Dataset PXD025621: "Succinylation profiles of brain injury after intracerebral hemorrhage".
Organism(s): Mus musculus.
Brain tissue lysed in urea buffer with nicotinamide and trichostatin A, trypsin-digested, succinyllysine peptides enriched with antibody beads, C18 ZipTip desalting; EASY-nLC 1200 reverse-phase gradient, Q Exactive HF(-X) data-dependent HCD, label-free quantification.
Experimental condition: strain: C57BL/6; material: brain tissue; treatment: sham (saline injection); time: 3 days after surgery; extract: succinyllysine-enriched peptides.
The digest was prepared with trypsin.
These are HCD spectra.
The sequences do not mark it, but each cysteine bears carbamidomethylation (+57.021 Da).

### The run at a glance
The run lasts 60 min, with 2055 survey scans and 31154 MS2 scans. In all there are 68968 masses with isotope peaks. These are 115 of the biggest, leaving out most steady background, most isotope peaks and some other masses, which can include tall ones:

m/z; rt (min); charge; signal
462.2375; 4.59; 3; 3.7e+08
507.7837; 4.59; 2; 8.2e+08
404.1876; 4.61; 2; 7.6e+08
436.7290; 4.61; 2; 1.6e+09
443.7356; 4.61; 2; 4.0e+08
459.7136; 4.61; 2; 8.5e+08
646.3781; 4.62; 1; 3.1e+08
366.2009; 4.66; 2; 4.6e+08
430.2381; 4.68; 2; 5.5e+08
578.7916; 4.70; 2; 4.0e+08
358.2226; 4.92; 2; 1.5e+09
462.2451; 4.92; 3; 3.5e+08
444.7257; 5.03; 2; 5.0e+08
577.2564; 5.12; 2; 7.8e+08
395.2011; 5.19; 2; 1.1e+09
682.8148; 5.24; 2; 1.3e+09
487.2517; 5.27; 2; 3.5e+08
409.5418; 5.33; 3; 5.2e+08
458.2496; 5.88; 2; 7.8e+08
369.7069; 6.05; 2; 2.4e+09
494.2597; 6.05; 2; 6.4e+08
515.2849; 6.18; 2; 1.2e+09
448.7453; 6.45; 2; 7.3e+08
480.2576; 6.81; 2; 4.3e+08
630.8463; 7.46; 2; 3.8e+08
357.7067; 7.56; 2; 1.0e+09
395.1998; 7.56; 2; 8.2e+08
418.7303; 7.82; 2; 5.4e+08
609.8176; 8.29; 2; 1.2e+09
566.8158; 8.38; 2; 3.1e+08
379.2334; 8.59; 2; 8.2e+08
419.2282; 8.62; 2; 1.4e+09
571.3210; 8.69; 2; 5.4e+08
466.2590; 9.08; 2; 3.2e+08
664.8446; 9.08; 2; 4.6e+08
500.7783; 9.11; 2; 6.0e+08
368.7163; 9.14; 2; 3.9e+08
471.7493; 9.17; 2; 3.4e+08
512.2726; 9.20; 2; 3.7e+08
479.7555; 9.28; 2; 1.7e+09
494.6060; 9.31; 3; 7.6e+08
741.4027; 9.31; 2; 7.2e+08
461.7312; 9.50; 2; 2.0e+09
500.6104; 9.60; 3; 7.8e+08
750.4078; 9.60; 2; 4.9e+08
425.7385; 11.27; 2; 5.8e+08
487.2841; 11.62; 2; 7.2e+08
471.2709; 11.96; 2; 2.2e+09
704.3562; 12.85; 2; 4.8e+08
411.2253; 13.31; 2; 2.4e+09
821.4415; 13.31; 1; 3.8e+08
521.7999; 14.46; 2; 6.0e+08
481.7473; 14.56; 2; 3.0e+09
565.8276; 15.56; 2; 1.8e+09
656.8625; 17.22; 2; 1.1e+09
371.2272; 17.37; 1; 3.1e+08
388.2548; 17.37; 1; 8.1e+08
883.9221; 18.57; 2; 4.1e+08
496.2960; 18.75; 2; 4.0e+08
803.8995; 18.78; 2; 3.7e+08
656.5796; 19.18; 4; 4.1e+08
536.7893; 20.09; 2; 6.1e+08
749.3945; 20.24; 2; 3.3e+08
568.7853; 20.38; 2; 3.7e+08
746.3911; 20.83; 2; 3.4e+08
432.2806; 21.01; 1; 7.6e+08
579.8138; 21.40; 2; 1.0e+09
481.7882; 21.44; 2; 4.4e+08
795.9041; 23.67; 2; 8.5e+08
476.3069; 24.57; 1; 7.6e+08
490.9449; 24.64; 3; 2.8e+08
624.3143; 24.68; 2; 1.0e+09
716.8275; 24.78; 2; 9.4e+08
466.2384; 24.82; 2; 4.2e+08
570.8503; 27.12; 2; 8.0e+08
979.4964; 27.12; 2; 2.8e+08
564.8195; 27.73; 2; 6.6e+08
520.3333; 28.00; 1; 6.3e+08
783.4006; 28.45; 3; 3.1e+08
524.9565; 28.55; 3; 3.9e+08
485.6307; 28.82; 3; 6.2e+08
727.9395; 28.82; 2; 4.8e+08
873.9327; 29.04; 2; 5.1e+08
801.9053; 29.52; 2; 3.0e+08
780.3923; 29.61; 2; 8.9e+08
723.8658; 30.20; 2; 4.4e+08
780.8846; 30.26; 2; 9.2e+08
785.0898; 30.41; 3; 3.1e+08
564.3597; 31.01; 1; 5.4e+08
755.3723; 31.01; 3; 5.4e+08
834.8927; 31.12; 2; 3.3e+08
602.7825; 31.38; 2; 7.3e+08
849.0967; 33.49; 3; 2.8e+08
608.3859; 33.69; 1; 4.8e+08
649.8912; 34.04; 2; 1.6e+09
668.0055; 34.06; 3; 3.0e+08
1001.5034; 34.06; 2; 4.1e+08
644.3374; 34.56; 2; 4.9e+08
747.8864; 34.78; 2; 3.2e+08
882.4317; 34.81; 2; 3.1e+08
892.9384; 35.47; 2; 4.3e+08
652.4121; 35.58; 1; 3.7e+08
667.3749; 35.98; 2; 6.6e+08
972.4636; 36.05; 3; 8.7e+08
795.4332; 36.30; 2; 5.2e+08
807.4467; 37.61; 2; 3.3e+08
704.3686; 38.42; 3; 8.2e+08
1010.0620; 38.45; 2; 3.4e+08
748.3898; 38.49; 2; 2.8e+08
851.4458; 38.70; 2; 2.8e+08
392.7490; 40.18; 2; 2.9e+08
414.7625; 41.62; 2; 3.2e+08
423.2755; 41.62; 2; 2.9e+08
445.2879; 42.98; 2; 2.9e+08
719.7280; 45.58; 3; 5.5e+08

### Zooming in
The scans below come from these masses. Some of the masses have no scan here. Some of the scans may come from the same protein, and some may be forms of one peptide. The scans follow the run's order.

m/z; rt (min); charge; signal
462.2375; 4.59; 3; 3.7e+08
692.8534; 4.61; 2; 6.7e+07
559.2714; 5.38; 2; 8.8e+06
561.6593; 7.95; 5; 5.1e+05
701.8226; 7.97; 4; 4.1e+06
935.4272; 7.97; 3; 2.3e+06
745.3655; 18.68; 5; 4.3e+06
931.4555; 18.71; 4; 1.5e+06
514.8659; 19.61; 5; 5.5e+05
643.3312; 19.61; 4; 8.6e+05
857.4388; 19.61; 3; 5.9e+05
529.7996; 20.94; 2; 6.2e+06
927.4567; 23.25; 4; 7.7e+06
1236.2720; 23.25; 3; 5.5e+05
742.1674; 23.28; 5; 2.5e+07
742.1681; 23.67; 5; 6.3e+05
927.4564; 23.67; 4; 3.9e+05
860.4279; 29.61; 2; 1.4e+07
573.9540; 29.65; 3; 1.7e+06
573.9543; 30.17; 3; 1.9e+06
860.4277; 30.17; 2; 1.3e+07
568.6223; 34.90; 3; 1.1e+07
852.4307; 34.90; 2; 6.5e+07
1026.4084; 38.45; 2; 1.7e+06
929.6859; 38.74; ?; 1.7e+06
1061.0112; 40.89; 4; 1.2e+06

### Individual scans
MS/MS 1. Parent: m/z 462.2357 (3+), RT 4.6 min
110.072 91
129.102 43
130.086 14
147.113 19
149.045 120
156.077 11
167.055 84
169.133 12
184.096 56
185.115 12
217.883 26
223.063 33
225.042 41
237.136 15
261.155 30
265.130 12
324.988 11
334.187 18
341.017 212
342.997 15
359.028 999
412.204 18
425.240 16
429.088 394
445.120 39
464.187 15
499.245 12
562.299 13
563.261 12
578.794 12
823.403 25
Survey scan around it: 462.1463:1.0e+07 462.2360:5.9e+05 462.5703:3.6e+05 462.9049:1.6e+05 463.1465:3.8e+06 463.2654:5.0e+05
Candidate: K[+100.0160]PVHPNDHVNK
Probability: 90%
Lower-ranked matches: nothing close
Source protein: Fumarate hydratase, mitochondrial (Fh, P97807)
Ions assigned:
147.113	y1
261.155	y2
823.403	y7
412.204	y7(2+)
578.794	y10(2+)
425.240	b3
562.299	b4
129.102	y1-H2O
130.086	y1-NH3
110.072	immonium H

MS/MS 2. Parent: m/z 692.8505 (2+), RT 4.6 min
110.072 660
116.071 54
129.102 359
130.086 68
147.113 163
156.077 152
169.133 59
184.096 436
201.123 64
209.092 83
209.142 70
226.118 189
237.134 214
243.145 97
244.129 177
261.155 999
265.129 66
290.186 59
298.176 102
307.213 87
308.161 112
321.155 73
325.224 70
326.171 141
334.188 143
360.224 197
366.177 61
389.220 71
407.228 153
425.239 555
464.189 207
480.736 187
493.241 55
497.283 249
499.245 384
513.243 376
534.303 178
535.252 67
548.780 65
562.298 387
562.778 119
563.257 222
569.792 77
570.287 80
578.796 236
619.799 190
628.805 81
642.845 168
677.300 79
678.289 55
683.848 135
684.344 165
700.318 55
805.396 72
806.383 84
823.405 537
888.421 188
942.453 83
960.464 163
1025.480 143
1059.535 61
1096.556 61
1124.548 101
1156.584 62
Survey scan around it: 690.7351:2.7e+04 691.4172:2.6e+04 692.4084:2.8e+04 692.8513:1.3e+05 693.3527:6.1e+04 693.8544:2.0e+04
The same neutral mass as scan 1, in a different charge state and at about the same time. The peaks in common include scan 1's b3, b4, y1, y2, y7 and y10(2+).
Candidate: K[+100.0160]PVHPNDHVNK
Probability: 99%
Lower-ranked matches: nothing close
Source protein: Fumarate hydratase, mitochondrial (Fh, P97807)
Ions assigned:
147.113	y1
261.155	y2
360.224	y3
497.283	y4
823.405	y7
960.464	y8
480.736	y8(2+)
1059.535	y9
1156.584	y10
578.796	y10(2+)
326.171	b2
425.239	b3
562.298	b4
888.421	b7
1025.480	b8
513.243	b8(2+)
1124.548	b9
562.778	b9(2+)
619.799	b10(2+)
129.102	y1-H2O
130.086	y1-NH3
243.145	y2-H2O
244.129	y2-NH3
805.396	y7-H2O
806.383	y7-NH3
942.453	y8-H2O
569.792	y10-H2O(2+)
570.287	y10-NH3(2+)
308.161	b2-H2O
407.228	b3-H2O
201.123	a1
298.176	a2
534.303	a4
1096.556	a9
683.848	p-H2O(2+)
684.344	p-NH3(2+)
237.134	internal-VH
334.188	internal-PVH
464.189	internal-HPND
563.257	internal-PNDHV
677.300	internal-PNDHVN
110.072	immonium H

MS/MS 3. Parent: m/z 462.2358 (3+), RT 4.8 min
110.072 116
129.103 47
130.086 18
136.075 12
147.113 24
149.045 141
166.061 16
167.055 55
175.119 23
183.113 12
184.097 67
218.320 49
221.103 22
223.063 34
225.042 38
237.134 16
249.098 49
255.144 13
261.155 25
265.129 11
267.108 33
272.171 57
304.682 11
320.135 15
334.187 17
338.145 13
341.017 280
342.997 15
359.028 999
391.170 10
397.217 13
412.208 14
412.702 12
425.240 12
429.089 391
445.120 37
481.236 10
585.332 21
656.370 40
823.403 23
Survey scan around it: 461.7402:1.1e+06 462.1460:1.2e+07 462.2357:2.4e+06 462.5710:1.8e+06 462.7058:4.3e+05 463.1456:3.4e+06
The same precursor as scan 1 and at about the same time. Recurring here: that scan's b3, y1, y2, y7 and y7(2+).
Candidate: K[+100.0160]PVHPNDHVNK
Probability: 90%
Lower-ranked matches: nothing close
Source protein: Fumarate hydratase, mitochondrial (Fh, P97807)
Ions assigned:
147.113	y1
261.155	y2
823.403	y7
412.208	y7(2+)
425.240	b3
129.103	y1-H2O
130.086	y1-NH3
110.072	immonium H

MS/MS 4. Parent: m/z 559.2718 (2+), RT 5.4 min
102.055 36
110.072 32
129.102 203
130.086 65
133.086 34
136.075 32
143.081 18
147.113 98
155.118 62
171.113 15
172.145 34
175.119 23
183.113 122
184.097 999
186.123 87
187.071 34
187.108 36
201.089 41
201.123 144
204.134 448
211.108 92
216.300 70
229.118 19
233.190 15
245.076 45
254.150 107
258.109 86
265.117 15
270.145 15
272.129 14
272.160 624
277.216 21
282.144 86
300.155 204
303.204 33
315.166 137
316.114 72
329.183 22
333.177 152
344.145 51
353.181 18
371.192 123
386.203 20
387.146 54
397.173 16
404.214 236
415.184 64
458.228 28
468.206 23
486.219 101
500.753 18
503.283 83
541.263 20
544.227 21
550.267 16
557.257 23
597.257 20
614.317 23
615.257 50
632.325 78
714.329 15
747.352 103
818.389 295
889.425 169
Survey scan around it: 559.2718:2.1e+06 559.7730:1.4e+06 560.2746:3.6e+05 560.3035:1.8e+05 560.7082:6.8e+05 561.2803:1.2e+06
Candidate: K[+100.0160]AADEVAEGK
Probability: 90%
Lower-ranked matches: nothing close
Source protein: Fumarate hydratase, mitochondrial (Fh, P97807)
Ions assigned:
147.113	y1
204.134	y2
333.177	y3
404.214	y4
503.283	y5
632.325	y6
747.352	y7
818.389	y8
889.425	y9
300.155	b2
371.192	b3
486.219	b4
615.257	b5
714.329	b6
129.102	y1-H2O
130.086	y1-NH3
186.123	y2-H2O
187.108	y2-NH3
315.166	y3-H2O
386.203	y4-H2O
614.317	y6-H2O
282.144	b2-H2O
353.181	b3-H2O
468.206	b4-H2O
597.257	b5-H2O
201.123	a1
272.160	a2
550.267	p-H2O(2+)
143.081	internal-AA
171.113	internal-VA
187.071	internal-AD
201.089	internal-AE
211.108	internal-EV-H2O
229.118	internal-EV
245.076	internal-DE
258.109	internal-AAD
316.114	internal-ADE
344.145	internal-DEV
415.184	internal-ADEV
102.055	immonium E

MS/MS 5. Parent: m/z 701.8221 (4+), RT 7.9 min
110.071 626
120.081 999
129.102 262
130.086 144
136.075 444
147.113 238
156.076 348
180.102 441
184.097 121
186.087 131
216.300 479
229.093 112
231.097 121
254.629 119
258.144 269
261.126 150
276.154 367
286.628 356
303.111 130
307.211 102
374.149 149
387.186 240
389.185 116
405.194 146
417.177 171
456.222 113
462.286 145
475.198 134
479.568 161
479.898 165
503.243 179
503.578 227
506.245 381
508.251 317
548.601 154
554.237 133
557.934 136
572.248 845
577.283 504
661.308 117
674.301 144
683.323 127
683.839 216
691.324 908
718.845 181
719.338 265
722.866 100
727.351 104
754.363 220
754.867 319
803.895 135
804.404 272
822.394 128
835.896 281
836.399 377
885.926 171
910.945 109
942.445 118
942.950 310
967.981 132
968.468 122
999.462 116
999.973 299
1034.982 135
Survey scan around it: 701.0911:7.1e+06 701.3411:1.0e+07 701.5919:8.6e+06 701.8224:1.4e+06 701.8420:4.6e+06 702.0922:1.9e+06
Candidate: KPVHPNDHVNK[+100.0160]SQSSNDTFPTAM[+15.9949]H
Probability: 40%
Lower-ranked matches: other - 60%
Source protein: Fumarate hydratase, mitochondrial (Fh, P97807), if the peptide is right
Ions assigned:
156.076	y1
303.111	y2
374.149	y3
475.198	y4
572.248	y5
286.628	y5(2+)
462.286	b4
683.839	b11(2+)
727.351	b12(2+)
229.093	y4-H2O(2+)
508.251	y5-CH4SO
554.237	y5-H2O
254.629	y5-CH4SO(2+)
307.211	b3-H2O
718.845	b12-NH3(2+)
417.177	internal-PTAM[+15.9949]
110.071	immonium H
120.081	immonium F

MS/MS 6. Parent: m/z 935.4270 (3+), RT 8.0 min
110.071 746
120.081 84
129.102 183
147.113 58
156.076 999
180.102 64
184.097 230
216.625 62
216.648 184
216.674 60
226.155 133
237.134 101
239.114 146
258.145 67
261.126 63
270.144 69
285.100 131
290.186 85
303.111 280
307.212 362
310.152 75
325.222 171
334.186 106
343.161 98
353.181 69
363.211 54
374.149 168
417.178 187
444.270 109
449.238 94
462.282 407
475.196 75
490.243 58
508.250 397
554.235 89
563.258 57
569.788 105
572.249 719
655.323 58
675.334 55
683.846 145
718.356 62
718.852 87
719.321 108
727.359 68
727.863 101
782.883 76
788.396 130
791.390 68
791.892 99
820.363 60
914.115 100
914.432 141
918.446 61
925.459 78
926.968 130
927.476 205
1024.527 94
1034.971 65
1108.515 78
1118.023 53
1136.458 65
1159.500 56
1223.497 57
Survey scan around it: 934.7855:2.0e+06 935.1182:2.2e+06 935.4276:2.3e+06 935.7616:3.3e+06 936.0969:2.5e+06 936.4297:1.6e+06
Candidate: KPVHPNDHVNK[+100.0160]SQSSNDTFPTAM[+15.9949]H
Probability: 90%
Lower-ranked matches: nothing close
Source protein: Fumarate hydratase, mitochondrial (Fh, P97807)
Ions assigned:
156.076	y1
303.111	y2
374.149	y3
475.196	y4
572.249	y5
719.321	y6
820.363	y7
1136.458	y10
1223.497	y11
226.155	b2
325.222	b3
462.282	b4
788.396	b7
925.459	b8
1024.527	b9
569.788	b10(2+)
683.846	b11(2+)
727.359	b12(2+)
791.390	b13(2+)
239.114	y2-CH4SO
285.100	y2-H2O
310.152	y3-CH4SO
508.250	y5-CH4SO
554.235	y5-H2O
1159.500	y11-CH4SO
307.212	b3-H2O
444.270	b4-H2O
675.334	b11-NH3(2+)
718.356	b12-H2O(2+)
718.852	b12-NH3(2+)
782.883	b13-NH3(2+)
1034.971	b18-NH3(2+)
1108.515	b19-NH3(2+)
237.134	internal-VH
270.144	internal-PTA
334.186	internal-PVH
343.161	internal-NK[+100.0160]
417.178	internal-PTAM[+15.9949]
563.258	internal-PNDHV
110.071	immonium H
120.081	immonium F
727.863	b12(2+) iso1
791.892	b13(2+) iso1

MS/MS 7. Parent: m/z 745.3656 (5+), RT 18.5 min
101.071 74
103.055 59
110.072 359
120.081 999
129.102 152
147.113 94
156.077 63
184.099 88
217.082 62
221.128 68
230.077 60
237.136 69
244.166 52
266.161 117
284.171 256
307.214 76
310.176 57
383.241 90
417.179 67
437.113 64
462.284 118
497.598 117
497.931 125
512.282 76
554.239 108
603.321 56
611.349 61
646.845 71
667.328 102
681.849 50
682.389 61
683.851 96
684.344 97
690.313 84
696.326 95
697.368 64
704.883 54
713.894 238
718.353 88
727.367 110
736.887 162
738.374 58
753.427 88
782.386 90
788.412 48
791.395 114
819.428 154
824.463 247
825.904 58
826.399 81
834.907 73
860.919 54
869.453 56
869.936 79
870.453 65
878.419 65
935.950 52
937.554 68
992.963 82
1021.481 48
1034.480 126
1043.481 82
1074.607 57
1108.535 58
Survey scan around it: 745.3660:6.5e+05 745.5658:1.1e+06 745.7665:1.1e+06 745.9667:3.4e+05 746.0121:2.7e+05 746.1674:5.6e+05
Compared with scan 6, this peptide measures about 918.53 Da heavier. The peaks in common include scan 6's b4, b7, b11(2+), b12(2+) and b13(2+). Shifted by that mass: scan 6's y1 to 1074.607 (y10 here).
Candidate: KPVHPNDHVNK[+100.0160]SQSSNDTFPTAM[+15.9949]HIAAAVEVHK
Probability: 98%
Lower-ranked matches: nothing close
Source protein: Fumarate hydratase, mitochondrial (Fh, P97807)
Ions assigned:
147.113	y1
284.171	y2
383.241	y3
512.282	y4
611.349	y5
682.389	y6
753.427	y7
824.463	y8
937.554	y9
1074.607	y10
646.845	y12(2+)
697.368	y13(2+)
497.598	y14(3+)
819.428	y15(2+)
462.284	b4
788.412	b7
683.851	b11(2+)
727.367	b12(2+)
791.395	b13(2+)
834.907	b14(2+)
878.419	b15(2+)
992.963	b17(2+)
1043.481	b18(2+)
129.102	y1-H2O
266.161	y2-H2O
736.887	y14-H2O(2+)
307.214	b3-H2O
718.353	b12-H2O(2+)
782.386	b13-H2O(2+)
825.904	b14-H2O(2+)
826.399	b14-NH3(2+)
1034.480	b18-H2O(2+)
217.082	internal-DT
230.077	internal-ND
237.136	internal-VH
417.179	internal-PTAM[+15.9949]
554.239	internal-PTAM[+15.9949]H
667.328	internal-PTAM[+15.9949]HI
101.071	immonium Q
110.072	immonium H
120.081	immonium F
497.931	y14(3+) iso1

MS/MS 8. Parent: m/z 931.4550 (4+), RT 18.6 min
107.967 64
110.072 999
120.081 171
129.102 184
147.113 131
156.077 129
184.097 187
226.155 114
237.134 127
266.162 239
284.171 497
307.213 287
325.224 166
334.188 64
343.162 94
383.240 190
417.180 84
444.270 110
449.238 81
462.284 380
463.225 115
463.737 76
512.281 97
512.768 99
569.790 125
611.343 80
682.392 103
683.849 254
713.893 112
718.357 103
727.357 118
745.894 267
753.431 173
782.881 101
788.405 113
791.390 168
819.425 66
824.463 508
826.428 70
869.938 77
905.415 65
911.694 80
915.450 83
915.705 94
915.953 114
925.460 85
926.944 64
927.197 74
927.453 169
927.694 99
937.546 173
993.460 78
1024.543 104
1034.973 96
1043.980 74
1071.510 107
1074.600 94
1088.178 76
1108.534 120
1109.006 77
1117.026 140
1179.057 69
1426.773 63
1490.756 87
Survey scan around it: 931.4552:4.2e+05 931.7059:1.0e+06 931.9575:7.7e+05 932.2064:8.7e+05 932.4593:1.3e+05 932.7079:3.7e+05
The same neutral mass as scan 7, in a different charge state and at about the same time. Recurring here: scan 7's y4, y5, y6, y7, y8, y9, y10 and y15(2+).
Candidate: KPVHPNDHVNK[+100.0160]SQSSNDTFPTAM[+15.9949]HIAAAVEVHK
Probability: 99%
Lower-ranked matches: nothing close
Source protein: Fumarate hydratase, mitochondrial (Fh, P97807)
Ions assigned:
147.113	y1
284.171	y2
383.240	y3
512.281	y4
611.343	y5
682.392	y6
753.431	y7
824.463	y8
937.546	y9
1074.600	y10
1490.756	y14
745.894	y14(2+)
819.425	y15(2+)
869.938	y16(2+)
927.453	y17(2+)
1071.510	y20(2+)
1179.057	y22(2+)
226.155	b2
325.224	b3
462.284	b4
788.405	b7
925.460	b8
1024.543	b9
512.768	b9(2+)
569.790	b10(2+)
683.849	b11(2+)
727.357	b12(2+)
791.390	b13(2+)
1117.026	b19(2+)
129.102	y1-H2O
266.162	y2-H2O
1426.773	y14-CH4SO
713.893	y14-CH4SO(2+)
307.213	b3-H2O
444.270	b4-H2O
718.357	b12-H2O(2+)
782.881	b13-NH3(2+)
1034.973	b18-NH3(2+)
915.450	p-CH4SO(4+)
926.944	p-H2O(4+)
927.197	p-NH3(4+)
237.134	internal-VH
334.188	internal-PVH
343.162	internal-NK[+100.0160]
417.180	internal-PTAM[+15.9949]
110.072	immonium H
120.081	immonium F
915.705	p-CH4SO(4+) iso1
915.953	p-CH4SO(4+) iso2

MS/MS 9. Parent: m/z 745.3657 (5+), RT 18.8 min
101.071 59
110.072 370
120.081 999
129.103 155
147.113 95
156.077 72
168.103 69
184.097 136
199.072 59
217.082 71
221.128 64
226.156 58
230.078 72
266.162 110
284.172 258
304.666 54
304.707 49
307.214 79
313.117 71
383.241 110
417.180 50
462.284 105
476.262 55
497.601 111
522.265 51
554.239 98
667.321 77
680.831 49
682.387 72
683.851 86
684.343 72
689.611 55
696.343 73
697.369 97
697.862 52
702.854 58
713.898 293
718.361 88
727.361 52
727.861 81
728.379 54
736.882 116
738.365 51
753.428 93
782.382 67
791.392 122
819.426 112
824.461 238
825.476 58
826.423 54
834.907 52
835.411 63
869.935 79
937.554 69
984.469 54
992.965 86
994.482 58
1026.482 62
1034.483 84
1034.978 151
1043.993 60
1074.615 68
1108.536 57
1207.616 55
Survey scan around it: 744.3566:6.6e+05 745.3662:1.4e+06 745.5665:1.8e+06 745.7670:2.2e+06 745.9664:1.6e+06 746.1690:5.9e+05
The same precursor as scan 7 and at about the same time. Shared peaks include scan 7's y6, y7, y8, y9, y10, y13(2+), y14(3+) and y15(2+).
Candidate: KPVHPNDHVNK[+100.0160]SQSSNDTFPTAM[+15.9949]HIAAAVEVHK
Probability: 98%
Lower-ranked matches: nothing close
Source protein: Fumarate hydratase, mitochondrial (Fh, P97807)
Ions assigned:
147.113	y1
284.172	y2
383.241	y3
682.387	y6
753.428	y7
824.461	y8
937.554	y9
1074.615	y10
697.369	y13(2+)
497.601	y14(3+)
819.426	y15(2+)
869.935	y16(2+)
984.469	y18(2+)
226.156	b2
462.284	b4
683.851	b11(2+)
727.361	b12(2+)
791.392	b13(2+)
834.907	b14(2+)
992.965	b17(2+)
129.103	y1-H2O
266.162	y2-H2O
736.882	y14-H2O(2+)
307.214	b3-H2O
718.361	b12-H2O(2+)
782.382	b13-H2O(2+)
1034.483	b18-H2O(2+)
1034.978	b18-NH3(2+)
199.072	internal-DT-H2O
217.082	internal-DT
230.078	internal-ND
417.180	internal-PTAM[+15.9949]
554.239	internal-PTAM[+15.9949]H
667.321	internal-PTAM[+15.9949]HI
101.071	immonium Q
110.072	immonium H
120.081	immonium F
727.861	b12(2+) iso1
835.411	b14(2+) iso1

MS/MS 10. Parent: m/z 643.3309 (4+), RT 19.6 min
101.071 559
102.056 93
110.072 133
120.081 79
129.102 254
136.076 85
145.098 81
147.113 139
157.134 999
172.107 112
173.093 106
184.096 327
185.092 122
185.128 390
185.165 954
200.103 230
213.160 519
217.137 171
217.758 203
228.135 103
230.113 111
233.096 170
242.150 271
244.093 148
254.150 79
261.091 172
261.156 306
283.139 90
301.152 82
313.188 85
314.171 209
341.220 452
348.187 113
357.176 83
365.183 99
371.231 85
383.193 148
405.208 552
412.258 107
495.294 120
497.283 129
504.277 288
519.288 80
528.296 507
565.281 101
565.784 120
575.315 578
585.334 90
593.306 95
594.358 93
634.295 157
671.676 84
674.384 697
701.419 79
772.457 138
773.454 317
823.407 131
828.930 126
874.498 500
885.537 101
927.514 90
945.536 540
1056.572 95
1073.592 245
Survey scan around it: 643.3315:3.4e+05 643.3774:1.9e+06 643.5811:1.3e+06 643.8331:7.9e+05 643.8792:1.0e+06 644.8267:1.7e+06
Candidate: AIEMLGGELGSKK[+100.0160]PVHPNDHVNK
Probability: 50%
Lower-ranked matches: AIEMLGGELGSK[+100.0160]KPVHPNDHVNK - 40%
The site of the modification is ambiguous.
Source protein: Fumarate hydratase, mitochondrial (Fh, P97807)
Ions assigned for the leading candidate:
147.113	y1
261.156	y2
497.283	y4
823.407	y7
828.930	y14(2+)
671.676	y18(3+)
185.128	b2
314.171	b3
129.102	y1-H2O
157.134	a2
102.056	immonium E
110.072	immonium H
Probable second peptide in the scan: VLQATVVAVGSGGK (2+), giving b2 213.160, b3 341.220, y4 348.187, y5 405.208, b4 412.258, y6 504.277, y7 575.315, y8 674.384, y9 773.454, y10 874.498, y11 945.536, y12 1073.592

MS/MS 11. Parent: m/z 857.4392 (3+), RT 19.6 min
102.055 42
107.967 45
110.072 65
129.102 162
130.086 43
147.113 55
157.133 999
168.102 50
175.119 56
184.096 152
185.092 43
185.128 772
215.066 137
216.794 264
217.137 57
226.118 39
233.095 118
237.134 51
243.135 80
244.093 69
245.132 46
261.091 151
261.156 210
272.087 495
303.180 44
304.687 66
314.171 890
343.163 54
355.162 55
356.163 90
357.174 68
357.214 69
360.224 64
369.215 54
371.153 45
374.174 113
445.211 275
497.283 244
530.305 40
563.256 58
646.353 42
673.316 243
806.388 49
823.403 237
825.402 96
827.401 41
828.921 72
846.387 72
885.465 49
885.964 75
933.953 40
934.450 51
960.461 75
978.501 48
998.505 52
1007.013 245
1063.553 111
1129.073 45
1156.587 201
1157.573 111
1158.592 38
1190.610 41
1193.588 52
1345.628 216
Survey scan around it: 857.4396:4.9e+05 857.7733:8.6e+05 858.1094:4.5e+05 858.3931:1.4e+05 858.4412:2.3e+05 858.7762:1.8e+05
Against scan 2, the neutral mass is about 1185.61 Da heavier. Shared peaks include that scan's y1, y2, y3, y4, y7, y8 and y10.
Candidate: AIEMLGGELGSK[+100.0160]KPVHPNDHVNK
Probability: 55%
Lower-ranked matches: AIEMLGGELGSKK[+100.0160]PVHPNDHVNK - 45%
The site of the modification is ambiguous.
Source protein: Fumarate hydratase, mitochondrial (Fh, P97807)
Ions assigned for the leading candidate:
147.113	y1
261.156	y2
360.224	y3
497.283	y4
823.403	y7
960.461	y8
1156.587	y10
828.921	y14(2+)
885.465	y15(2+)
978.501	y17(2+)
1007.013	y18(2+)
1063.553	y19(2+)
1129.073	y20(2+)
1193.588	y21(2+)
185.128	b2
314.171	b3
445.211	b4
129.102	y1-H2O
130.086	y1-NH3
998.505	y18-NH3(2+)
157.133	a2
217.137	internal-ML-CO
233.095	internal-EM-CO
237.134	internal-VH
243.135	internal-IE
244.093	internal-GGE
245.132	internal-ML
261.091	internal-EM
356.163	internal-IEM-H2O
357.214	internal-K[+100.0160]K
374.174	internal-IEM
563.256	internal-PNDHV
102.055	immonium E
110.072	immonium H
885.964	y15(2+) iso1

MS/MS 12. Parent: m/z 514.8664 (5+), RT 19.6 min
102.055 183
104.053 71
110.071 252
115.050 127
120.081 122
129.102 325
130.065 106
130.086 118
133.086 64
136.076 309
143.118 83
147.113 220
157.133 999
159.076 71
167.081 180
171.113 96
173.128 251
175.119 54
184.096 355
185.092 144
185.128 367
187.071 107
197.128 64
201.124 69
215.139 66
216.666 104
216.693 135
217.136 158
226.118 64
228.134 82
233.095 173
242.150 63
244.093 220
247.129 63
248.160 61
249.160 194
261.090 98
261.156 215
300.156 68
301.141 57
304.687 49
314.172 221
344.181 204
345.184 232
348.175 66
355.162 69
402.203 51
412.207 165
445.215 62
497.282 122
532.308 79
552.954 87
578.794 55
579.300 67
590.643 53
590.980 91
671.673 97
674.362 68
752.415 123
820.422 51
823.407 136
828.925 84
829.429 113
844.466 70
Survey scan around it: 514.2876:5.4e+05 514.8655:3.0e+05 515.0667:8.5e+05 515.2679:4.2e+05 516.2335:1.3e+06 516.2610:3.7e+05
Against scan 2, this peptide measures about 1185.61 Da heavier. Shared peaks include that scan's y1, y2, y4, y7 and y10(2+).
Candidate: AIEMLGGELGSKK[+100.0160]PVHPNDHVNK
Probability: 60%
Lower-ranked matches: AIEMLGGELGSK[+100.0160]KPVHPNDHVNK - 40%
The site of the modification is ambiguous.
Source protein: Fumarate hydratase, mitochondrial (Fh, P97807)
Ions assigned for the leading candidate:
147.113	y1
261.156	y2
497.282	y4
823.407	y7
412.207	y7(2+)
578.794	y10(2+)
828.925	y14(2+)
552.954	y14(3+)
590.643	y15(3+)
671.673	y18(3+)
185.128	b2
314.172	b3
445.215	b4
129.102	y1-H2O
130.086	y1-NH3
355.162	y6-NH3(2+)
820.422	y14-NH3(2+)
157.133	a2
228.134	internal-LGG
244.093	internal-GGE
300.156	internal-GEL
102.055	immonium E
104.053	immonium M
110.071	immonium H
579.300	y10(2+) iso1
590.980	y15(3+) iso1
829.429	y14(2+) iso1

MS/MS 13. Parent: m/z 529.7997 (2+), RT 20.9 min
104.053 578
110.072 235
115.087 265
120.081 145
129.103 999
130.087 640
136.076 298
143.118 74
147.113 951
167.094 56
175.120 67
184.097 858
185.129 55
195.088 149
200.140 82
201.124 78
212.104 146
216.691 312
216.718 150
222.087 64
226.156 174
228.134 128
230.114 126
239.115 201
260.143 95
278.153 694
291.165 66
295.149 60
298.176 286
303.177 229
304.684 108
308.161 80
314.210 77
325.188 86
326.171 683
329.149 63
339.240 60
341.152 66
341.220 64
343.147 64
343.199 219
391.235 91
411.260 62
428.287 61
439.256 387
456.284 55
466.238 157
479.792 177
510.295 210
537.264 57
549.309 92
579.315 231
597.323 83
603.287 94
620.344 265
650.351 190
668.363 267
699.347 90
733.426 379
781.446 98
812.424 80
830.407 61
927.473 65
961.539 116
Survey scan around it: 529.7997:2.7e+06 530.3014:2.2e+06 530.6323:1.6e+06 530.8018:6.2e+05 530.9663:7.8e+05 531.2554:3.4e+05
Candidate: PK[+100.0160]IASAIMK
Probability: 90%
Lower-ranked matches: nothing close
Source protein: Fumarate hydratase, mitochondrial (Fh, P97807)
Ions assigned:
147.113	y1
278.153	y2
391.235	y3
549.309	y5
620.344	y6
733.426	y7
961.539	y8
326.171	b2
439.256	b3
510.295	b4
597.323	b5
668.363	b6
781.446	b7
129.103	y1-H2O
130.087	y1-NH3
260.143	y2-H2O
308.161	b2-H2O
579.315	b5-H2O
650.351	b6-H2O
298.176	a2
411.260	a3
185.129	internal-IA
212.104	internal-ASA-H2O
230.114	internal-ASA
343.199	internal-IASA
104.053	immonium M

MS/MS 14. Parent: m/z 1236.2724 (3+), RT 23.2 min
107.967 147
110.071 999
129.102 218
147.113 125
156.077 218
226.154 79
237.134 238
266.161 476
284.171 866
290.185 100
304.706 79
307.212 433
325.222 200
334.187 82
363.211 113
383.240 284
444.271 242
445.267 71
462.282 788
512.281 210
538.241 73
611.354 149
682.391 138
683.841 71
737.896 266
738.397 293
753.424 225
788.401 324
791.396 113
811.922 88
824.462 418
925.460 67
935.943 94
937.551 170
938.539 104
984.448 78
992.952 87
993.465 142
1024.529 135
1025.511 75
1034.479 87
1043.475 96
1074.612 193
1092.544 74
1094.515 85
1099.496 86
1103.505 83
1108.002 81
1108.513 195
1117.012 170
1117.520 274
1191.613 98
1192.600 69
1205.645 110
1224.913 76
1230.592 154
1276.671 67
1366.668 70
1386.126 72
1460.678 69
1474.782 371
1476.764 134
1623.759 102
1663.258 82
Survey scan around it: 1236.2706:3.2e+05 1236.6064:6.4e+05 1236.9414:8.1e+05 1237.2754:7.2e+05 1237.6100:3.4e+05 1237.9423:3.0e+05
Relative to scan 8, this peptide measures about 16.00 Da lighter. The peaks in common include scan 8's y3, y4, y5, y6, y7, y8, y9 and y10. Shifted by that mass, divided by the ion's charge: scan 8's y14 to 1474.782, y14(2+) to 737.896.
Candidate: KPVHPNDHVNK[+100.0160]SQSSNDTFPTAMHIAAAVEVHK
Probability: 99%
Lower-ranked matches: nothing close
Source protein: Fumarate hydratase, mitochondrial (Fh, P97807)
Ions assigned:
147.113	y1
284.171	y2
383.240	y3
512.281	y4
611.354	y5
682.391	y6
753.424	y7
824.462	y8
937.551	y9
1074.612	y10
1205.645	y11
1276.671	y12
1474.782	y14
737.896	y14(2+)
226.154	b2
325.222	b3
462.282	b4
788.401	b7
925.460	b8
1024.529	b9
1366.668	b11
683.841	b11(2+)
791.396	b13(2+)
992.952	b17(2+)
1043.475	b18(2+)
1117.012	b19(2+)
129.102	y1-H2O
266.161	y2-H2O
307.212	b3-H2O
444.271	b4-H2O
984.448	b17-NH3(2+)
1034.479	b18-H2O(2+)
1108.002	b19-H2O(2+)
1108.513	b19-NH3(2+)
1230.592	p-NH3(3+)
237.134	internal-VH
334.187	internal-PVH
538.241	internal-PTAMH
110.071	immonium H
738.397	y14(2+) iso1
1117.520	b19(2+) iso1

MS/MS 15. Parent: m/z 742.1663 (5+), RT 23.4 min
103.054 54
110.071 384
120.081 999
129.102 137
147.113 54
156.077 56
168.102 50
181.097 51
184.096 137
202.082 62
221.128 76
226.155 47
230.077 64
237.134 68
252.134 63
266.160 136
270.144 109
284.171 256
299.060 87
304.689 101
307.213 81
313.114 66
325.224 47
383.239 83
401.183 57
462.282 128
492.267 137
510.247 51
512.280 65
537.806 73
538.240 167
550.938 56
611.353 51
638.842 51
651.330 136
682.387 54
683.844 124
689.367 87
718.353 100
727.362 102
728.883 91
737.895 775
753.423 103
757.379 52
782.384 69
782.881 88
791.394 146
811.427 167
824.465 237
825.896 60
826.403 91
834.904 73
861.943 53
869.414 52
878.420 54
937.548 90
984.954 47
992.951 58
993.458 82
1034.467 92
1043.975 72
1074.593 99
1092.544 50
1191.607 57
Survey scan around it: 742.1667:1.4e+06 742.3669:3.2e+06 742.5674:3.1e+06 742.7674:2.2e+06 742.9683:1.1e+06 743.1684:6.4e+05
The same neutral mass as scan 14, in a different charge state and at about the same time. The peaks in common include scan 14's y4, y5, y6, y7, y8, y9, y10 and y14(2+).
Candidate: KPVHPNDHVNK[+100.0160]SQSSNDTFPTAMHIAAAVEVHK
Probability: 99%
Lower-ranked matches: nothing close
Source protein: Fumarate hydratase, mitochondrial (Fh, P97807)
Ions assigned:
147.113	y1
284.171	y2
383.239	y3
512.280	y4
611.353	y5
682.387	y6
753.423	y7
824.465	y8
937.548	y9
1074.593	y10
537.806	y10(2+)
638.842	y12(2+)
689.367	y13(2+)
737.895	y14(2+)
492.267	y14(3+)
811.427	y15(2+)
861.943	y16(2+)
651.330	y18(3+)
226.155	b2
325.224	b3
462.282	b4
683.844	b11(2+)
727.362	b12(2+)
791.394	b13(2+)
834.904	b14(2+)
878.420	b15(2+)
992.951	b17(2+)
129.102	y1-H2O
266.160	y2-H2O
728.883	y14-H2O(2+)
307.213	b3-H2O
718.353	b12-H2O(2+)
782.384	b13-H2O(2+)
782.881	b13-NH3(2+)
825.896	b14-H2O(2+)
826.403	b14-NH3(2+)
869.414	b15-H2O(2+)
1034.467	b18-H2O(2+)
202.082	internal-SN
230.077	internal-ND
237.134	internal-VH
252.134	internal-PTA-H2O
270.144	internal-PTA
401.183	internal-PTAM
538.240	internal-PTAMH
110.071	immonium H
120.081	immonium F
993.458	b17(2+) iso1

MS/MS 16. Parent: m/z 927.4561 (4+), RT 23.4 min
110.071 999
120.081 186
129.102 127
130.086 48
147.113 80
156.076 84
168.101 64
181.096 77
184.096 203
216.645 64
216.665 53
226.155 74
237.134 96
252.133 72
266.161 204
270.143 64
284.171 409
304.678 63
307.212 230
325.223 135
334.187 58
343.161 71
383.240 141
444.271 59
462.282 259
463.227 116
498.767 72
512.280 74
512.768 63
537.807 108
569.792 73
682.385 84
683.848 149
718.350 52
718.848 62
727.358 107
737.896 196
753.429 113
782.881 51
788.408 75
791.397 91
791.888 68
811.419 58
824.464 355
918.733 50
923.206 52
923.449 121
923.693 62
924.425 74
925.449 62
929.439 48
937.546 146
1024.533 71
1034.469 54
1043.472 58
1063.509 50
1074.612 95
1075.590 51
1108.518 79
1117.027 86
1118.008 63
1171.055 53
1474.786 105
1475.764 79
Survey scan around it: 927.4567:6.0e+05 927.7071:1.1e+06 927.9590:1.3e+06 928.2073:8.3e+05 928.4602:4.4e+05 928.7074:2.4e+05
Same neutral mass as scan 14, in a different charge state and at about the same time. Shared peaks include scan 14's y4, y6, y7, y8, y9, y10, y14 and y14(2+).
Candidate: KPVHPNDHVNK[+100.0160]SQSSNDTFPTAMHIAAAVEVHK
Probability: 99%
Lower-ranked matches: nothing close
Source protein: Fumarate hydratase, mitochondrial (Fh, P97807)
Ions assigned:
147.113	y1
284.171	y2
383.240	y3
512.280	y4
682.385	y6
753.429	y7
824.464	y8
937.546	y9
1074.612	y10
537.807	y10(2+)
1474.786	y14
737.896	y14(2+)
811.419	y15(2+)
1063.509	y20(2+)
1171.055	y22(2+)
226.155	b2
325.223	b3
462.282	b4
788.408	b7
925.449	b8
463.227	b8(2+)
1024.533	b9
512.768	b9(2+)
569.792	b10(2+)
683.848	b11(2+)
727.358	b12(2+)
791.397	b13(2+)
1043.472	b18(2+)
1117.027	b19(2+)
129.102	y1-H2O
130.086	y1-NH3
266.161	y2-H2O
307.212	b3-H2O
444.271	b4-H2O
718.350	b12-H2O(2+)
718.848	b12-NH3(2+)
782.881	b13-NH3(2+)
1034.469	b18-H2O(2+)
1108.518	b19-NH3(2+)
923.206	p-NH3(4+)
237.134	internal-VH
252.133	internal-PTA-H2O
270.143	internal-PTA
334.187	internal-PVH
343.161	internal-NK[+100.0160]
110.071	immonium H
120.081	immonium F

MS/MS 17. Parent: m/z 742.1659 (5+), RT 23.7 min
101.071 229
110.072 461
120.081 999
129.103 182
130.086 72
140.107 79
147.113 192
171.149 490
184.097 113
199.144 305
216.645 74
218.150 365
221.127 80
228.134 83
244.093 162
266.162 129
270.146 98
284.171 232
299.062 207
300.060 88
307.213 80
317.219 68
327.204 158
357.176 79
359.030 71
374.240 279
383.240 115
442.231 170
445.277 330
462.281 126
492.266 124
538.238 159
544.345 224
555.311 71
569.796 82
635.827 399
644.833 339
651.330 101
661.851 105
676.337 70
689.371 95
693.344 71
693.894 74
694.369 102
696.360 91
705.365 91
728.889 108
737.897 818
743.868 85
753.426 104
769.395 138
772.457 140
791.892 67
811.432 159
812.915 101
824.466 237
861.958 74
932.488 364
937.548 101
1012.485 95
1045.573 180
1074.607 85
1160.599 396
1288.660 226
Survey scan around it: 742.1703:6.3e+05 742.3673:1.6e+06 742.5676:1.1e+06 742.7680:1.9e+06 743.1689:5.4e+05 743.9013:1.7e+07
Same precursor as scan 15 and at about the same time. Recurring here: scan 15's y9, y10, y13(2+), y14(2+), y14(3+), y15(2+), y16(2+) and y18(3+).
Candidate: KPVHPNDHVNK[+100.0160]SQSSNDTFPTAMHIAAAVEVHK
Probability: 85%
Lower-ranked matches: other - 15%
Source protein: Fumarate hydratase, mitochondrial (Fh, P97807)
Ions assigned:
147.113	y1
284.171	y2
383.240	y3
228.134	y6(3+)
753.426	y7
824.466	y8
937.548	y9
1074.607	y10
689.371	y13(2+)
737.897	y14(2+)
492.266	y14(3+)
811.432	y15(2+)
861.958	y16(2+)
651.330	y18(3+)
462.281	b4
569.796	b10(2+)
129.103	y1-H2O
130.086	y1-NH3
266.162	y2-H2O
728.889	y14-H2O(2+)
307.213	b3-H2O
270.146	internal-PTA
327.204	internal-IAAA
442.231	internal-VNK[+100.0160]
101.071	immonium Q
110.072	immonium H
120.081	immonium F

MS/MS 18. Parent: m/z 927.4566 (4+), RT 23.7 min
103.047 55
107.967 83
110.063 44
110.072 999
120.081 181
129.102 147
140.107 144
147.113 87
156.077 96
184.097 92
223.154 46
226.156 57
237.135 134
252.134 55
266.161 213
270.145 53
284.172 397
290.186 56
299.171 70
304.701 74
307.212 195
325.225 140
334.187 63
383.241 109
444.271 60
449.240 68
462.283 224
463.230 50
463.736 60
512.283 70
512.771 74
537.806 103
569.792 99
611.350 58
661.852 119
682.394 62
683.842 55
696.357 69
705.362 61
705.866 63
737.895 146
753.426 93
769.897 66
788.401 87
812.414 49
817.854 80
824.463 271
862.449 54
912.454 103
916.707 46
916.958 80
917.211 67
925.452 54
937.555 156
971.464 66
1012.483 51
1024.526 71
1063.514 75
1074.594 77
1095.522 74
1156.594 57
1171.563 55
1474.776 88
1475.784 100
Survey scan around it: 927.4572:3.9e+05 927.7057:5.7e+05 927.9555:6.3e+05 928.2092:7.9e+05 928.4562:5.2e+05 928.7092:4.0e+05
The same neutral mass as scan 14, in a different charge state and at about the same time. The peaks in common include scan 14's y5, y6, y7, y8, y9, y10, y14 and y14(2+).
Candidate: KPVHPNDHVNK[+100.0160]SQSSNDTFPTAMHIAAAVEVHK
Probability: 99%
Lower-ranked matches: nothing close
Source protein: Fumarate hydratase, mitochondrial (Fh, P97807)
Ions assigned:
147.113	y1
284.172	y2
383.241	y3
512.283	y4
611.350	y5
682.394	y6
753.426	y7
824.463	y8
937.555	y9
1074.594	y10
537.806	y10(2+)
1474.776	y14
737.895	y14(2+)
1063.514	y20(2+)
226.156	b2
325.225	b3
462.283	b4
788.401	b7
925.452	b8
463.230	b8(2+)
1024.526	b9
512.771	b9(2+)
569.792	b10(2+)
683.842	b11(2+)
129.102	y1-H2O
266.161	y2-H2O
307.212	b3-H2O
444.271	b4-H2O
237.135	internal-VH
252.134	internal-PTA-H2O
270.145	internal-PTA
334.187	internal-PVH
110.072	immonium H
120.081	immonium F
1475.784	y14 iso1

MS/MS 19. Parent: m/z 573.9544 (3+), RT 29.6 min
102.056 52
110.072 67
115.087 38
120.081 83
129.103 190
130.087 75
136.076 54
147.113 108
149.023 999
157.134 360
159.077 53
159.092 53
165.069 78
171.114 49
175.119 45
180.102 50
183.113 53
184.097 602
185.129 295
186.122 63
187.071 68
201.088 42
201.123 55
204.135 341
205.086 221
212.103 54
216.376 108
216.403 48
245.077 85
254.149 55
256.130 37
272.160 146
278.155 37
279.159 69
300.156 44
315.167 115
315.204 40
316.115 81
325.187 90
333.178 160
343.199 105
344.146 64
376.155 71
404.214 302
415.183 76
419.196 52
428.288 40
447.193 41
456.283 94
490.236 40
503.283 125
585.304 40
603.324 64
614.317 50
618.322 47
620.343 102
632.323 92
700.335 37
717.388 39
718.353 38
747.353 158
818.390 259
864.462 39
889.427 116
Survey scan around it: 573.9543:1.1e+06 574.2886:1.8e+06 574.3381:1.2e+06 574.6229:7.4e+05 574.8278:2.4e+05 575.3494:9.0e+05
Compared with scan 4, this peptide measures about 602.31 Da heavier. The peaks in common include scan 4's y2, y3, y4, y5, y6, y7, y8 and y9.
Candidate: IASAIM[+15.9949]K[+100.0160]AADEVAEGK
Probability: 99%
Lower-ranked matches: nothing close
Source protein: Fumarate hydratase, mitochondrial (Fh, P97807)
Ions assigned:
147.113	y1
204.135	y2
333.178	y3
404.214	y4
503.283	y5
632.323	y6
747.353	y7
818.390	y8
889.427	y9
185.129	b2
272.160	b3
343.199	b4
456.283	b5
603.324	b6
129.103	y1-H2O
130.087	y1-NH3
186.122	y2-H2O
315.167	y3-H2O
614.317	y6-H2O
254.149	b3-H2O
325.187	b4-H2O
585.304	b6-H2O
157.134	a2
315.204	a4
428.288	a5
159.077	internal-AS
171.114	internal-VA
187.071	internal-AD
201.088	internal-AE
245.077	internal-DE
300.156	internal-K[+100.0160]A
316.115	internal-ADE
344.146	internal-DEV
376.155	internal-M[+15.9949]K[+100.0160]
415.183	internal-ADEV
419.196	internal-SAIM[+15.9949]
447.193	internal-M[+15.9949]K[+100.0160]A
102.056	immonium E

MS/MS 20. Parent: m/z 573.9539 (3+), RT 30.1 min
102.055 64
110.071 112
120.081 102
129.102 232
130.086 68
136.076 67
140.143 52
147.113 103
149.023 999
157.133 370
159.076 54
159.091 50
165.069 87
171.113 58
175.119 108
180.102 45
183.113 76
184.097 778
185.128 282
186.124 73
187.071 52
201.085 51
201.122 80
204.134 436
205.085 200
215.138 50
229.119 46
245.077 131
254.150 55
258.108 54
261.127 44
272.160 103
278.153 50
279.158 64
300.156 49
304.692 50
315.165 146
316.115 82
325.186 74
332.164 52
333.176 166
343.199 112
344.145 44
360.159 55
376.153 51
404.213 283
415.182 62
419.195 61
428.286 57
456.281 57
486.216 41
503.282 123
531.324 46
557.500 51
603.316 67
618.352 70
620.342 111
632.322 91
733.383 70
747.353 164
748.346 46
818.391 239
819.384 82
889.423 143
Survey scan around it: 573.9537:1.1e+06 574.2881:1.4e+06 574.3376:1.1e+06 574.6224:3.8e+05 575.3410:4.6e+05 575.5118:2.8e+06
Same precursor as scan 19. The peaks in common include scan 19's y2, y3, y4, y5, y6, y7, y8 and y9.
Candidate: IASAIM[+15.9949]K[+100.0160]AADEVAEGK
Probability: 99%
Lower-ranked matches: nothing close
Source protein: Fumarate hydratase, mitochondrial (Fh, P97807)
Ions assigned:
147.113	y1
204.134	y2
333.176	y3
404.213	y4
503.282	y5
632.322	y6
747.353	y7
818.391	y8
889.423	y9
185.128	b2
272.160	b3
343.199	b4
456.281	b5
603.316	b6
129.102	y1-H2O
130.086	y1-NH3
186.124	y2-H2O
315.165	y3-H2O
254.150	b3-H2O
325.186	b4-H2O
157.133	a2
428.286	a5
258.108	internal-AAD
300.156	internal-EVA
316.115	internal-ADE
332.164	internal-AIM[+15.9949]
344.145	internal-DEV
415.182	internal-ADEV
419.195	internal-SAIM[+15.9949]
486.216	internal-K[+100.0160]AAD
102.055	immonium E

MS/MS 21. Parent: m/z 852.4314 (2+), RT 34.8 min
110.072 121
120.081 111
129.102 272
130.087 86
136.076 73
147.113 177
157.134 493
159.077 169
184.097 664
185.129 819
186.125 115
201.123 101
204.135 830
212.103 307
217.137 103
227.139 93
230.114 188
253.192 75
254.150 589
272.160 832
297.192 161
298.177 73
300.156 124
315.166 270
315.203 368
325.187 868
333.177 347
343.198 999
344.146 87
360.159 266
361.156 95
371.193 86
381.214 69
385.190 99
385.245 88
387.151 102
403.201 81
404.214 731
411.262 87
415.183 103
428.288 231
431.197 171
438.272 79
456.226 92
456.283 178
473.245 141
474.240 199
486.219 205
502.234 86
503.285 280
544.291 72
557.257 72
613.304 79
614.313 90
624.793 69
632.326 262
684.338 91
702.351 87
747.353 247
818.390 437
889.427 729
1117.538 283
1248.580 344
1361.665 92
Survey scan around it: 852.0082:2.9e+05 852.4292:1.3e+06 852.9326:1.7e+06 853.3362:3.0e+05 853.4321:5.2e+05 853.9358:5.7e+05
Compared with scan 20, the neutral mass is about 15.99 Da lighter. Shared peaks include that scan's y2, y3, y4, y5, y6, y7, y8 and y9.
Candidate: IASAIMK[+100.0160]AADEVAEGK
Probability: 99%
Lower-ranked matches: nothing close
Source protein: Fumarate hydratase, mitochondrial (Fh, P97807)
Ions assigned:
147.113	y1
204.135	y2
333.177	y3
404.214	y4
503.285	y5
632.326	y6
747.353	y7
818.390	y8
889.427	y9
1117.538	y10
1248.580	y11
624.793	y11(2+)
1361.665	y12
185.129	b2
272.160	b3
343.198	b4
456.283	b5
129.102	y1-H2O
130.087	y1-NH3
186.125	y2-H2O
315.166	y3-H2O
614.313	y6-H2O
254.150	b3-H2O
325.187	b4-H2O
438.272	b5-H2O
157.134	a2
315.203	a4
428.288	a5
159.077	internal-AS
212.103	internal-ASA-H2O
230.114	internal-ASA
300.156	internal-K[+100.0160]A
344.146	internal-DEV
360.159	internal-MK[+100.0160]
371.193	internal-K[+100.0160]AA
387.151	internal-AADE
403.201	internal-SAIM
415.183	internal-ADEV
431.197	internal-MK[+100.0160]A
473.245	internal-IMK[+100.0160]
486.219	internal-K[+100.0160]AAD
502.234	internal-MK[+100.0160]AA

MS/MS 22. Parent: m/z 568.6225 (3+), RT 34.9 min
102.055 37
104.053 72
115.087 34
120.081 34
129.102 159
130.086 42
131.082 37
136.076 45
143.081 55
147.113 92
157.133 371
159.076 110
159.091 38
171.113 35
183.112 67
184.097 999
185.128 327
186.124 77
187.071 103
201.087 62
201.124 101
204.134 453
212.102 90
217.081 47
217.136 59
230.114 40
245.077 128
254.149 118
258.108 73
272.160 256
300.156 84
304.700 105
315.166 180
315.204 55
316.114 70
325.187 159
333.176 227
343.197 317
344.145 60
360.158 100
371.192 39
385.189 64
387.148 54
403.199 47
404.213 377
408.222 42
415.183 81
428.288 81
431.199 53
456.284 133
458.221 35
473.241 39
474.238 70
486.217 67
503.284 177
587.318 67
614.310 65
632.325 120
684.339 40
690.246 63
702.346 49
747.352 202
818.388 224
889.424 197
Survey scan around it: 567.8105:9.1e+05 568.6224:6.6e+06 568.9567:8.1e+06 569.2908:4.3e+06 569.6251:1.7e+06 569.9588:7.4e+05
The same neutral mass as scan 21, in a different charge state and at about the same time. Recurring here: scan 21's y2, y3, y4, y5, y6, y7, y8 and y9.
Candidate: IASAIMK[+100.0160]AADEVAEGK
Probability: 99%
Lower-ranked matches: nothing close
Source protein: Fumarate hydratase, mitochondrial (Fh, P97807)
Ions assigned:
147.113	y1
204.134	y2
333.176	y3
404.213	y4
503.284	y5
632.325	y6
747.352	y7
818.388	y8
889.424	y9
185.128	b2
272.160	b3
343.197	b4
456.284	b5
587.318	b6
408.222	b7(2+)
129.102	y1-H2O
130.086	y1-NH3
186.124	y2-H2O
315.166	y3-H2O
614.310	y6-H2O
254.149	b3-H2O
325.187	b4-H2O
157.133	a2
315.204	a4
428.288	a5
115.087	internal-AA-CO
131.082	internal-AS-CO
143.081	internal-AA
159.076	internal-AS
171.113	internal-VA
187.071	internal-AD
201.087	internal-AE
212.102	internal-ASA-H2O
217.081	internal-DE-CO
230.114	internal-ASA
245.077	internal-DE
258.108	internal-AAD
300.156	internal-K[+100.0160]A
316.114	internal-ADE
344.145	internal-DEV
360.158	internal-MK[+100.0160]
371.192	internal-K[+100.0160]AA
387.148	internal-AADE
403.199	internal-SAIM
415.183	internal-ADEV
431.199	internal-MK[+100.0160]A
473.241	internal-IMK[+100.0160]
486.217	internal-K[+100.0160]AAD
102.055	immonium E
104.053	immonium M

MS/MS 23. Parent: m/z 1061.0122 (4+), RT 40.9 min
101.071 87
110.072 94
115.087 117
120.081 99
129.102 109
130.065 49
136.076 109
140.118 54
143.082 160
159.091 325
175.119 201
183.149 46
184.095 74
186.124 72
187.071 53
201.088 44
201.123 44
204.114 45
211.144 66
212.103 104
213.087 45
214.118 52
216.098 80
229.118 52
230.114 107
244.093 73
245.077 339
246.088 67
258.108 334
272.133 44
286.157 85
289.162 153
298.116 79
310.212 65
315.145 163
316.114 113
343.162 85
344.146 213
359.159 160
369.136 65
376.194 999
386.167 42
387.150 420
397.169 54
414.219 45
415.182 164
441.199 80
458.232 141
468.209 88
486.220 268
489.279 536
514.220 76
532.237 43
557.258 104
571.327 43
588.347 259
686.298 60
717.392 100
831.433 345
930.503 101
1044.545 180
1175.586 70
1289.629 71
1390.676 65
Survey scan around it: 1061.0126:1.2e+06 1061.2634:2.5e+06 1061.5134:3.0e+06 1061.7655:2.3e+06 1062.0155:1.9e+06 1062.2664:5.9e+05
Candidate: AADEVAEGK[+100.0160]LNDHFPLVVWQTGSGTQTNMNVNEVISNR
Probability: 90%
Lower-ranked matches: nothing close
Source protein: Fumarate hydratase, mitochondrial (Fh, P97807)
Ions assigned:
175.119	y1
289.162	y2
376.194	y3
489.279	y4
588.347	y5
717.392	y6
831.433	y7
930.503	y8
1044.545	y9
1175.586	y10
1289.629	y11
1390.676	y12
143.082	b2
258.108	b3
387.150	b4
486.220	b5
557.258	b6
686.298	b7
272.133	y2-NH3
468.209	b5-H2O
115.087	a2
230.114	a3
359.159	a4
183.149	internal-PL-CO
186.124	internal-NV-CO
187.071	internal-AD
201.088	internal-AE
201.123	internal-IS
211.144	internal-PL
214.118	internal-NV
216.098	internal-TN
229.118	internal-EV
244.093	internal-NE
245.077	internal-DE
286.157	internal-VW
310.212	internal-PLV
315.145	internal-WQ
316.114	internal-ADE
343.162	internal-LND
344.146	internal-DEV
397.169	internal-EGK[+100.0160]-H2O
415.182	internal-EGK[+100.0160]
101.071	immonium Q
110.072	immonium H
120.081	immonium F
159.091	immonium W

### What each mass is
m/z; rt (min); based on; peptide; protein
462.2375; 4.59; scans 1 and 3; K[+100.0160]PVHPNDHVNK; Fh
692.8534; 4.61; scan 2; K[+100.0160]PVHPNDHVNK; Fh
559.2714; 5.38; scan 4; K[+100.0160]AADEVAEGK; Fh
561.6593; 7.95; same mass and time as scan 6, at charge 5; KPVHPNDHVNK[+100.0160]SQSSNDTFPTAM[+15.9949]H; Fh
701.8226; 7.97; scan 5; KPVHPNDHVNK[+100.0160]SQSSNDTFPTAM[+15.9949]H (only a guess); Fh, if the peptide is right
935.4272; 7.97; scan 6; KPVHPNDHVNK[+100.0160]SQSSNDTFPTAM[+15.9949]H; Fh
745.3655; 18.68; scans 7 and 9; KPVHPNDHVNK[+100.0160]SQSSNDTFPTAM[+15.9949]HIAAAVEVHK; Fh
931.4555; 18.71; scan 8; KPVHPNDHVNK[+100.0160]SQSSNDTFPTAM[+15.9949]HIAAAVEVHK; Fh
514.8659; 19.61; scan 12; AIEMLGGELGSKK[+100.0160]PVHPNDHVNK (site uncertain); Fh
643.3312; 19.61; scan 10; AIEMLGGELGSKK[+100.0160]PVHPNDHVNK (site uncertain); Fh
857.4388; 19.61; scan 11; AIEMLGGELGSK[+100.0160]KPVHPNDHVNK (site uncertain); Fh
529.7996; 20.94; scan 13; PK[+100.0160]IASAIMK; Fh
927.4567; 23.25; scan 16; KPVHPNDHVNK[+100.0160]SQSSNDTFPTAMHIAAAVEVHK; Fh
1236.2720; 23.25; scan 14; KPVHPNDHVNK[+100.0160]SQSSNDTFPTAMHIAAAVEVHK; Fh
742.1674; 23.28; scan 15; KPVHPNDHVNK[+100.0160]SQSSNDTFPTAMHIAAAVEVHK; Fh
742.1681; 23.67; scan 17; KPVHPNDHVNK[+100.0160]SQSSNDTFPTAMHIAAAVEVHK; Fh
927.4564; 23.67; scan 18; KPVHPNDHVNK[+100.0160]SQSSNDTFPTAMHIAAAVEVHK; Fh
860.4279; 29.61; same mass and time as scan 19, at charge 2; IASAIM[+15.9949]K[+100.0160]AADEVAEGK; Fh
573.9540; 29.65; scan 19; IASAIM[+15.9949]K[+100.0160]AADEVAEGK; Fh
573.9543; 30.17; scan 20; IASAIM[+15.9949]K[+100.0160]AADEVAEGK; Fh
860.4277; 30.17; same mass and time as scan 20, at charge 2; IASAIM[+15.9949]K[+100.0160]AADEVAEGK; Fh
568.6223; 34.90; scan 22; IASAIMK[+100.0160]AADEVAEGK; Fh
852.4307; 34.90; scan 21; IASAIMK[+100.0160]AADEVAEGK; Fh
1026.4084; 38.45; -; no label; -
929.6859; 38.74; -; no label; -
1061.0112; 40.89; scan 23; AADEVAEGK[+100.0160]LNDHFPLVVWQTGSGTQTNMNVNEVISNR; Fh

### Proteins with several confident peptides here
- Scans 1, 2, 3, 4, 6, 7, 8, 9, 10, 11, 12, 13, 14, 15, 16, 17, 18, 19, 20, 21, 22 and 23: 8 peptides of Fumarate hydratase, mitochondrial (Fh, P97807). These scans cover residues 111-202 of its 507 residues. Scan 5 may belong here too.